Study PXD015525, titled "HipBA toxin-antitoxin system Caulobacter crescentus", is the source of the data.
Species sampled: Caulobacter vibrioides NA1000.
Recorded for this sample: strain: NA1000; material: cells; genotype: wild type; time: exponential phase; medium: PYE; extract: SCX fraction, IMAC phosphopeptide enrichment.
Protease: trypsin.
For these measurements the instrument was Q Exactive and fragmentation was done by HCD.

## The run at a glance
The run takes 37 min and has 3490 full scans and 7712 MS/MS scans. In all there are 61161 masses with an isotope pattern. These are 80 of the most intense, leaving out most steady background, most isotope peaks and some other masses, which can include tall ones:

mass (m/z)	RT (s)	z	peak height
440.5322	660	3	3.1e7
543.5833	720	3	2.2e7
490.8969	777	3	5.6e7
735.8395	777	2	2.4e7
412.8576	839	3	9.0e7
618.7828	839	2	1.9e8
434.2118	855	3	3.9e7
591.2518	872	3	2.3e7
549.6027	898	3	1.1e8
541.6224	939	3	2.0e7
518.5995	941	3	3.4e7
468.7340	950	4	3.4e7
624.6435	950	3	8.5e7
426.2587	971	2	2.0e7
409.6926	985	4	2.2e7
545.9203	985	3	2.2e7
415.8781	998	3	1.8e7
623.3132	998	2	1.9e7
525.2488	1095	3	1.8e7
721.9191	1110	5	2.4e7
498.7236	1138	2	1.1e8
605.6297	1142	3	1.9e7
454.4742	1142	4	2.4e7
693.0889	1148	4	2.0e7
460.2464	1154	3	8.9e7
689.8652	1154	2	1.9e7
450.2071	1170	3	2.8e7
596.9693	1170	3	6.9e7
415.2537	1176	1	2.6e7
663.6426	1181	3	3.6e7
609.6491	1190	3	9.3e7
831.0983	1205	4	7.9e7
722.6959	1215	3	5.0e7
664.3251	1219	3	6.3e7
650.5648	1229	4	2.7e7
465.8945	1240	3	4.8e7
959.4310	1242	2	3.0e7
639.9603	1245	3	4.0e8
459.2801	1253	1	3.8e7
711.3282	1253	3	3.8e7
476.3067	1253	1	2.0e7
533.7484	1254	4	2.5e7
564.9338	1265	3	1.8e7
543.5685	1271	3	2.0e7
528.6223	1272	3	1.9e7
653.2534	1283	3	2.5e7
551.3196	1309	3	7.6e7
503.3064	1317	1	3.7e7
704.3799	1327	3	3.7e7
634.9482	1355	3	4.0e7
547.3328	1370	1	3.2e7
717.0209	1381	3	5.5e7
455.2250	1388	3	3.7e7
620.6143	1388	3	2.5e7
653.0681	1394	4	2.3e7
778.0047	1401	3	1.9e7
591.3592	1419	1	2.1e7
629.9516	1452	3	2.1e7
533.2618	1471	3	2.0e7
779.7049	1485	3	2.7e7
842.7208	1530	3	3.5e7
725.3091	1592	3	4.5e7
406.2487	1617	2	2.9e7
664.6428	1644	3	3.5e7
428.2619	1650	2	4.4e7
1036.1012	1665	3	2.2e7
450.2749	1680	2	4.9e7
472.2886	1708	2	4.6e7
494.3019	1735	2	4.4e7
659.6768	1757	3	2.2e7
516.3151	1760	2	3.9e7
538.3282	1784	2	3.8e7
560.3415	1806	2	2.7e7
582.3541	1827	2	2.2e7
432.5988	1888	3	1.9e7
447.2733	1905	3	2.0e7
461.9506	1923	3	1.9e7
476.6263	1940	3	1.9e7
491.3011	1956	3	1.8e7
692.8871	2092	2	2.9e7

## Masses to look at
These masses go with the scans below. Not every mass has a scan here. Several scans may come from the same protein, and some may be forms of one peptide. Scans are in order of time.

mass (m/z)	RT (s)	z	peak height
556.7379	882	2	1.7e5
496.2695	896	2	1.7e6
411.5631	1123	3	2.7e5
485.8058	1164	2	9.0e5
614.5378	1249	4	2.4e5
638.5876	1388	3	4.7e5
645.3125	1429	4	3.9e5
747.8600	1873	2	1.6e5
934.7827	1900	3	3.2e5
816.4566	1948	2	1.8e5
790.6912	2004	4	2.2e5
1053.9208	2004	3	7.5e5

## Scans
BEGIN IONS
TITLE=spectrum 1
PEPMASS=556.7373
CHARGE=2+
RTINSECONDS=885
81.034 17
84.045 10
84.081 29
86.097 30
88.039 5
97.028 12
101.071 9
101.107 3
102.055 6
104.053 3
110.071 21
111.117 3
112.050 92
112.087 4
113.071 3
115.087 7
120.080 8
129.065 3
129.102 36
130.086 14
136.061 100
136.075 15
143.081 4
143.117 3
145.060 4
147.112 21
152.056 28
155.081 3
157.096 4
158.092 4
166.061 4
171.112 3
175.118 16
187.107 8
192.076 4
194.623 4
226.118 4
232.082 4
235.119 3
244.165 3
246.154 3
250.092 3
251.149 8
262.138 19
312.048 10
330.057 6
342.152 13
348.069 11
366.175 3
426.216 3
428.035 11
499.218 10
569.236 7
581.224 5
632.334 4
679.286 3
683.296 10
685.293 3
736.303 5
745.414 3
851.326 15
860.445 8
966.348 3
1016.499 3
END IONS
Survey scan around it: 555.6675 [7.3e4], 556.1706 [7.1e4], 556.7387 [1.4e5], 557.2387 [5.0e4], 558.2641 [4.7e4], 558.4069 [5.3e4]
Peak identities: 147.112 [y1 +K], 262.138 [y2 +D], 499.218 [y8²⁺], 679.286 [b5], 736.303 [b6 +G], 851.326 [b7 +D], 966.348 [b8 +D], 129.102 [y1-H2O], 130.086 [y1-NH3], 88.039 [a1], 84.045 [imm E-H2O], 84.081 [imm K-NH3], 101.107 [imm K], 102.055 [imm E], 104.053 [imm M], 112.087 [imm R-NH3], 120.080 [imm F]
Leading candidate: DMRFEGDDK
Conf.: 85%
Other candidates: anything else, probability 15%
From: Inosine-5'-monophosphate dehydrogenase (guaB, A0A0H3C768)

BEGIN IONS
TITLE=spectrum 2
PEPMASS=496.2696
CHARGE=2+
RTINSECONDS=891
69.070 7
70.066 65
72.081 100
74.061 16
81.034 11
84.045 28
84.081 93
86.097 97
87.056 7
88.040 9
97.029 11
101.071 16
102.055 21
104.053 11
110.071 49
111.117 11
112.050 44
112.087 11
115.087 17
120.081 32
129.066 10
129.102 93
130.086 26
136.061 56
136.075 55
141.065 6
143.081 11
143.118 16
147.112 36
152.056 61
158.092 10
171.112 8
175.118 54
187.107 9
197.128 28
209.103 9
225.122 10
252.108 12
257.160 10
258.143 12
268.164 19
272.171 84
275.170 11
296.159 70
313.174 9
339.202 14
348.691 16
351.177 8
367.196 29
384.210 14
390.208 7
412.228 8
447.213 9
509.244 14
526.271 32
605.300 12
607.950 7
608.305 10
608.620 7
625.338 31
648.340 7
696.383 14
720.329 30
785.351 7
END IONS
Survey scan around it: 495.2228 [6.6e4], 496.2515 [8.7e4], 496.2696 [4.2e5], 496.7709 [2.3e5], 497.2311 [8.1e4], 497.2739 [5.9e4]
Peak identities: 147.112 [y1 +K], 275.170 [y2 +Q], 412.228 [y3 +H], 526.271 [y4 +N], 625.338 [y5 +V], 313.174 [y5²⁺], 696.383 [y6 +A], 348.691 [y6²⁺], 384.210 [y7²⁺ +A], 225.122 [b2 +(-17.03)-QL], 296.159 [b3 +A], 367.196 [b4 +A], 129.102 [y1-H2O], 130.086 [y1-NH3], 257.160 [y2-H2O], 258.143 [y2-NH3], 509.244 [y4-NH3], 84.045 [a1], 197.128 [a2], 268.164 [a3], 339.202 [a4], 351.177 [int VNH], 72.081 [imm V], 84.081 [imm K-NH3], 86.097 [imm L/I], 87.056 [imm N], 101.071 [imm Q], 110.071 [imm H]
Leading candidate: (-17.03)-QLAAVNHQK
Conf.: 99%
From: Probable glycine dehydrogenase (decarboxylating) subunit 1 (gcvPA, B8H4V4)

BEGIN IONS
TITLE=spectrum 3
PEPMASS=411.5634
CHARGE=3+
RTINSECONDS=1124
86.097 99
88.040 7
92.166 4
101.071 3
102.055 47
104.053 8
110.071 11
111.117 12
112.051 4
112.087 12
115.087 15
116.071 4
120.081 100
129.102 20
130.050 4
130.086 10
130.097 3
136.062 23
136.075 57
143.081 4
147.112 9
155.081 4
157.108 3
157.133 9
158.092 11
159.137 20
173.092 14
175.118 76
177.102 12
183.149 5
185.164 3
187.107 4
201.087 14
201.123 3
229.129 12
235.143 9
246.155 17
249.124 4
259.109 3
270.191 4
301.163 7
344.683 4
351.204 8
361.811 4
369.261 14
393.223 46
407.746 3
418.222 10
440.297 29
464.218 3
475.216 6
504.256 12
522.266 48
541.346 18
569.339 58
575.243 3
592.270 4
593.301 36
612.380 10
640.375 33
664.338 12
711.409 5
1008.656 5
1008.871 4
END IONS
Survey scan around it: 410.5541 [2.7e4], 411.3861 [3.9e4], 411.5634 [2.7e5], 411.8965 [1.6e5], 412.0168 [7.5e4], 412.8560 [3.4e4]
Peak identities: 175.118 [y1 +R], 246.155 [y2 +A], 393.223 [y3 +F], 522.266 [y4 +E], 593.301 [y5 +A], 664.338 [y6 +A], 270.191 [b2 +RI], 369.261 [b3 +V], 440.297 [b4 +A], 569.339 [b5 +E], 640.375 [b6 +A], 711.409 [b7 +A], 157.108 [y1-H2O], 158.092 [y1-NH3], 229.129 [y2-NH3], 504.256 [y4-H2O], 541.346 [a5], 612.380 [a6], 115.087 [int AA-CO], 143.081 [int AA], 173.092 [int AE-CO], 201.087 [int AE], 86.097 [imm L/I], 102.055 [imm E], 112.087 [imm R-NH3], 120.081 [imm F]
Leading candidate: RIVAEAAEFAR
Conf.: 99%
From: Pyruvate dehydrogenase E1 component subunit alpha (pdhA, A0A0H3C8U6)

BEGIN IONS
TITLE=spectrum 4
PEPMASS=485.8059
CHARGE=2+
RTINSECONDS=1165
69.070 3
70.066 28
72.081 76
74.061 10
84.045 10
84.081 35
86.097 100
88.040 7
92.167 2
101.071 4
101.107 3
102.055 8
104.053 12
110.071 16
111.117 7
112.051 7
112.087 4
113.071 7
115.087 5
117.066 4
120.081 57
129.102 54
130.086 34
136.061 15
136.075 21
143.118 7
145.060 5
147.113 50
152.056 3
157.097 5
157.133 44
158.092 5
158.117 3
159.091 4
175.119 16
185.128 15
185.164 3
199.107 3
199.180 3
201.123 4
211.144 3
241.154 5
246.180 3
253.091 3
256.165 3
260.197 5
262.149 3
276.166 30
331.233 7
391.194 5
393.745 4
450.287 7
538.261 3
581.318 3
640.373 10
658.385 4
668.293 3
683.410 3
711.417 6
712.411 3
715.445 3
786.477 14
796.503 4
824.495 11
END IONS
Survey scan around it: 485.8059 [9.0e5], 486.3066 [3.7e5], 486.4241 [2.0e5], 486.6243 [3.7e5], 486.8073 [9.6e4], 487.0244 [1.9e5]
Peak identities: 147.113 [y1 +K], 260.197 [y2 +L], 331.233 [y3 +A], 715.445 [y6 +LRD], 786.477 [y7 +A], 393.745 [y7²⁺], 450.287 [y8²⁺ +L], 185.128 [b2 +AL], 256.165 [b3 +A], 640.373 [b6 +LRD], 711.417 [b7 +A], 824.495 [b8 +L], 129.102 [y1-H2O], 130.086 [y1-NH3], 157.133 [a2], 796.503 [a8], 84.081 [imm K-NH3], 86.097 [imm L/I], 88.040 [imm D], 101.107 [imm K], 112.087 [imm R-NH3]
Leading candidate: ALALRDALK
Conf.: 99%
From: Probable glycine dehydrogenase (decarboxylating) subunit 1 (gcvPA, B8H4V4)

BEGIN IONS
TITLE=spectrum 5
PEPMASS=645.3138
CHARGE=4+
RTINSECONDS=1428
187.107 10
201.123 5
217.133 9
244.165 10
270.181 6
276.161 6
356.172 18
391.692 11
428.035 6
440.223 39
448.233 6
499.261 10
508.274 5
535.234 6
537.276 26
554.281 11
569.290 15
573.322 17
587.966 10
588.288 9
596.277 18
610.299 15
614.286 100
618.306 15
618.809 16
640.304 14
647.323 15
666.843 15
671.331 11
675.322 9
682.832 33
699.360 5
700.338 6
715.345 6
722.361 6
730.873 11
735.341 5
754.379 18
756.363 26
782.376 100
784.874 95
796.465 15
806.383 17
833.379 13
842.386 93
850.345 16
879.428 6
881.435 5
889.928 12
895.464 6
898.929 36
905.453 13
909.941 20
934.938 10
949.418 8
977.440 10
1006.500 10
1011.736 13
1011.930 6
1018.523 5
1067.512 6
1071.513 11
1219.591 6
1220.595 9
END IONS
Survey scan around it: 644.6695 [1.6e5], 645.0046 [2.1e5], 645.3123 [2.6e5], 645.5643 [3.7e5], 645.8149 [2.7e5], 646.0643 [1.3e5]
Peak identities: 537.276 [y5], 440.223 [y8²⁺ +ARD], 554.281 [y10²⁺ +ID], 618.306 [y11²⁺ +Q], 682.832 [y12²⁺ +E], 756.363 [y13²⁺ +F], 784.874 [y14²⁺ +G], 842.386 [y15²⁺ +D], 898.929 [y16²⁺ +L], 499.261 [b5], 614.286 [b6 +D], 356.172 [b7²⁺ +P], 782.376 [b8 +A], 391.692 [b8²⁺], 895.464 [b9 +L], 448.233 [b9²⁺], 1067.512 [b11 +DG], 977.440 [y9-NH3], 833.379 [y15-H2O²⁺], 889.928 [y16-H2O²⁺], 596.277 [b6-H2O], 754.379 [a8], 618.809 [y11²⁺ 13C]
Leading candidate: GRGEVDPALDGFEQIDARDYGAAR
Conf.: 99%
From: Methyltransferase (CCNA_00227, A0A0H3C429)

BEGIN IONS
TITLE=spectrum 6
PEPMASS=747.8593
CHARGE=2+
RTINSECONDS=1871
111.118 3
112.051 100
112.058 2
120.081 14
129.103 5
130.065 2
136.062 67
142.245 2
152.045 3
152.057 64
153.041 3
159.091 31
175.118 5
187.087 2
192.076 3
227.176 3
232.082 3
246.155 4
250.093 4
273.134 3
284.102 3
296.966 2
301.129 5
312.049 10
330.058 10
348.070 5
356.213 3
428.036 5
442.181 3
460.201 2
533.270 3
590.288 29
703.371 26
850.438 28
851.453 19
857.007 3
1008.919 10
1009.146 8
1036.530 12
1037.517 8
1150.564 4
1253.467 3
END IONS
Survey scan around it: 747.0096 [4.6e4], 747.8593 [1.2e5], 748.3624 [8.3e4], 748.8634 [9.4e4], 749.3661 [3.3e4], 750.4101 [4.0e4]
Peak identities: 175.118 [y1 +R], 246.155 [y2 +A], 533.270 [y5 +SAE], 590.288 [y6 +G], 703.371 [y7 +L], 850.438 [y8 +F], 1036.530 [y9 +W], 1150.564 [y10 +N], 120.081 [imm F], 159.091 [imm W]
Leading candidate: ASWNWFLGSAEAR
Conf.: 99%
From: Acetyltransferase (CCNA_01531, A0A0H3C9M8)

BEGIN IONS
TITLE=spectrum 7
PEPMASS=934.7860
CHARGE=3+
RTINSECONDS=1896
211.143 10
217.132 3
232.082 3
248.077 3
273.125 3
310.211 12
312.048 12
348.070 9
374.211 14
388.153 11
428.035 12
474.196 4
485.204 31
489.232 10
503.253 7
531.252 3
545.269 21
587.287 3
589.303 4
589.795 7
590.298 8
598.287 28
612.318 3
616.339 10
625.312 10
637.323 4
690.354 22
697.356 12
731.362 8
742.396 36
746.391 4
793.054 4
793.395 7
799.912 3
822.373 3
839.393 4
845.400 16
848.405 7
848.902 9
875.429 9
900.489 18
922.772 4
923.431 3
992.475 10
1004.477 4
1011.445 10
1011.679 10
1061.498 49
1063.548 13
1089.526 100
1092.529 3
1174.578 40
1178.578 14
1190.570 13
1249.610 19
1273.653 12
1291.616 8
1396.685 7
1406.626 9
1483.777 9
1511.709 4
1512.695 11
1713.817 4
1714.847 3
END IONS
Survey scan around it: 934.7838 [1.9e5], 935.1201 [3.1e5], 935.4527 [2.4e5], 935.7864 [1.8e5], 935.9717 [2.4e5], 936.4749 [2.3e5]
Peak identities: 374.211 [y4], 503.253 [y5 +E], 616.339 [y6 +I], 731.362 [y7 +D], 845.400 [y8 +N], 992.475 [y9 +F], 1089.526 [y10 +P], 545.269 [y10²⁺], 1190.570 [y11 +T], 1291.616 [y12 +T], 1406.626 [y13 +D], 589.303 [b5], 690.354 [b6 +T], 900.489 [b8 +PL], 1063.548 [b9 +Y], 1178.578 [b10 +D], 589.795 [b10²⁺], 1249.610 [b11 +A], 625.312 [b11²⁺], 1396.685 [b12 +F], 1511.709 [b13 +D], 1713.817 [b15 +TT], 587.287 [y11-NH3²⁺], 637.323 [y12-H2O²⁺], 848.405 [b15-H2O²⁺], 848.902 [b15-NH3²⁺], 211.143 [int PL], 474.196 [int PFND], 489.232 [int PLYD], 590.298 [b10²⁺ 13C]
Leading candidate: VREGFTPLYDAFDTTPFNDIEGAAR
Conf.: 99%
From: Acetylornithine aminotransferase 1 (argD1, Q9AAL3)

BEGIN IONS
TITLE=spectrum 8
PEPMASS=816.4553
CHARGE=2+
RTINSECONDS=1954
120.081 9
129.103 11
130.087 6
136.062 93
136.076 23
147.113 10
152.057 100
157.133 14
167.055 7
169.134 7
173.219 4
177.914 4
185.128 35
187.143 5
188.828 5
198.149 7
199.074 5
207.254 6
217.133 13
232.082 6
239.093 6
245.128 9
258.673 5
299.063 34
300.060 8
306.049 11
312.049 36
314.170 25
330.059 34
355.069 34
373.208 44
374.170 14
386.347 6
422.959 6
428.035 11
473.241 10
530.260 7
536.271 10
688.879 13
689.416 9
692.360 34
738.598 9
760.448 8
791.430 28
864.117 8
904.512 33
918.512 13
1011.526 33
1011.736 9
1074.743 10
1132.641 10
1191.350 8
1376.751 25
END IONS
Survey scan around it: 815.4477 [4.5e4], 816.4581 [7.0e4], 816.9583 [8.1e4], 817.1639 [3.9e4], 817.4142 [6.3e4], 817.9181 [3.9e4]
Peak identities: 147.113 [y1 +K], 373.208 [y3 +PE], 536.271 [y4 +Y], 692.360 [y6 +GV], 791.430 [y7 +V], 904.512 [y8 +L], 1376.751 [y12], 688.879 [y12²⁺], 185.128 [b2 +AI], 129.103 [y1-H2O], 130.087 [y1-NH3], 157.133 [a2], 374.170 [int PFE], 473.241 [int PFEV], 120.081 [imm F], 136.076 [imm Y]
Leading candidate: AIAPFEVLVGVYPEK
Conf.: 99%
From: Methylenetetrahydrofolate reductase (CCNA_02224, A0A0H3C9A8)

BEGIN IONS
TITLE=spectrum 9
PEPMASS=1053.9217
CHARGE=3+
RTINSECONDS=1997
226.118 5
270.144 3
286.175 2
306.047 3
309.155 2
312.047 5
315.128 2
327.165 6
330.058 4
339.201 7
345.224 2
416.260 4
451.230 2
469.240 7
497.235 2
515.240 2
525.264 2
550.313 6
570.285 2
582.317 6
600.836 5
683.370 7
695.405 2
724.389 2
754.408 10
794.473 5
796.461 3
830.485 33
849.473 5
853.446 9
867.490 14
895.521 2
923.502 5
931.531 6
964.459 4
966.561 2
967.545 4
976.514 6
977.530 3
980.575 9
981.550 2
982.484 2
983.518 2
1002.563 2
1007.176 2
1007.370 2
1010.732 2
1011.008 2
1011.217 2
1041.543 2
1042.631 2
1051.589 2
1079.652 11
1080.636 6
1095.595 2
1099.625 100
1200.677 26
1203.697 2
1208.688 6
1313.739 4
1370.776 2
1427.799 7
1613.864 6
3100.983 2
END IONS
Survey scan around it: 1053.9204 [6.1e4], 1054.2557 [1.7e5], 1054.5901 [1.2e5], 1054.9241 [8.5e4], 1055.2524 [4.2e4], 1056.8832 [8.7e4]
Peak identities: 345.224 [y3 +GLR], 416.260 [y4 +A], 830.485 [y8], 931.531 [y9 +T], 1002.563 [y10 +A], 1099.625 [y11 +P], 550.313 [y11²⁺], 1200.677 [y12 +T], 600.836 [y12²⁺], 1313.739 [y13 +L], 1370.776 [y14 +G], 1427.799 [y15 +G], 1613.864 [y17 +GE], 286.175 [b3 +AIT], 683.370 [b7], 754.408 [b8 +A], 867.490 [b9 +I], 980.575 [b10 +L], 1079.652 [b11 +V], 1208.688 [b12 +E], 849.473 [b9-H2O], 226.118 [int PQ], 270.144 [int TPA], 309.155 [int TPQ-H2O], 315.128 [int QGE], 327.165 [int TPQ], 339.201 [int PIQ], 469.240 [int PQTAA], 525.264 [int PIQGE]
Leading candidate: AITPQTAAILVEPIQGEGGLTPATPGFLAGLR
Conf.: 99%
From: Acetylornithine aminotransferase 1 (argD1, Q9AAL3)

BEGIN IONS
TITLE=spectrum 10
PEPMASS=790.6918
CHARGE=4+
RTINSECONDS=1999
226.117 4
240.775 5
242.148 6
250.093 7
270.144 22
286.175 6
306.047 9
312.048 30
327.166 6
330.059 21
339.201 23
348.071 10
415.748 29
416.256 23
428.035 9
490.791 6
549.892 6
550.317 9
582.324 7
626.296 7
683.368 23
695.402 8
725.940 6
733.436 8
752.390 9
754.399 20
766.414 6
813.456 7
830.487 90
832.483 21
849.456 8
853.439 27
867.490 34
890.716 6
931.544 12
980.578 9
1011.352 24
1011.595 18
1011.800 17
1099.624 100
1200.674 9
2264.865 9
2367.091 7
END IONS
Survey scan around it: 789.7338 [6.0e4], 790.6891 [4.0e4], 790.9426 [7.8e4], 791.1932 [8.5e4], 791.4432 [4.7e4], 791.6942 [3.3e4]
The same neutral mass as scan 9, at another charge and at about the same time. The peaks in common include that scan's b9, b10, y4, y8, y9, y11, y11²⁺ and y12.
Peak identities: 416.256 [y4], 733.436 [y7 +GFL], 830.487 [y8 +P], 415.748 [y8²⁺], 931.544 [y9 +T], 1099.624 [y11 +PA], 550.317 [y11²⁺], 1200.674 [y12 +T], 286.175 [b3 +AIT], 683.368 [b7], 754.399 [b8 +A], 867.490 [b9 +I], 980.578 [b10 +L], 813.456 [y8-NH3], 226.117 [int PQ], 242.148 [int IQ], 270.144 [int TPA], 327.166 [int TPQ], 339.201 [int PIQ], 582.324 [int PQTAAI]
Leading candidate: AITPQTAAILVEPIQGEGGLTPATPGFLAGLR
Conf.: 90%
From: Acetylornithine aminotransferase 1 (argD1, Q9AAL3)

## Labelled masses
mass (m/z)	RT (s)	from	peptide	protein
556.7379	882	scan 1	DMRFEGDDK	guaB
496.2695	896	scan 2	(-17.03)-QLAAVNHQK	gcvPA
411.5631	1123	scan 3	RIVAEAAEFAR	pdhA
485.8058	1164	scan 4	ALALRDALK	gcvPA
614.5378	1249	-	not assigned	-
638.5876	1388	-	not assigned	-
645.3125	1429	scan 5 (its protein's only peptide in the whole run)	GRGEVDPALDGFEQIDARDYGAAR	Methyltransferase (A0A0H3C429) (rests on one peptide)
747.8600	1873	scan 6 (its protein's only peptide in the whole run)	ASWNWFLGSAEAR	Acetyltransferase (A0A0H3C9M8) (rests on one peptide)
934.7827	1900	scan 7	VREGFTPLYDAFDTTPFNDIEGAAR	argD1
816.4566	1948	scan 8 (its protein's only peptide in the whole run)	AIAPFEVLVGVYPEK	Methylenetetrahydrofolate reductase (A0A0H3C9A8) (rests on one peptide)
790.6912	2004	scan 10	AITPQTAAILVEPIQGEGGLTPATPGFLAGLR	argD1
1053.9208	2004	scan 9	AITPQTAAILVEPIQGEGGLTPATPGFLAGLR	argD1

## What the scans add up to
- Scans 2 and 4: 2 peptides of Probable glycine dehydrogenase (decarboxylating) subunit 1 (gcvPA, B8H4V4). These scans cover residues 350-367 of its 448 residues.
- Scans 7, 9 and 10: 2 peptides of Acetylornithine aminotransferase 1 (argD1, Q9AAL3). These scans cover residues 144-200 of its 392 residues.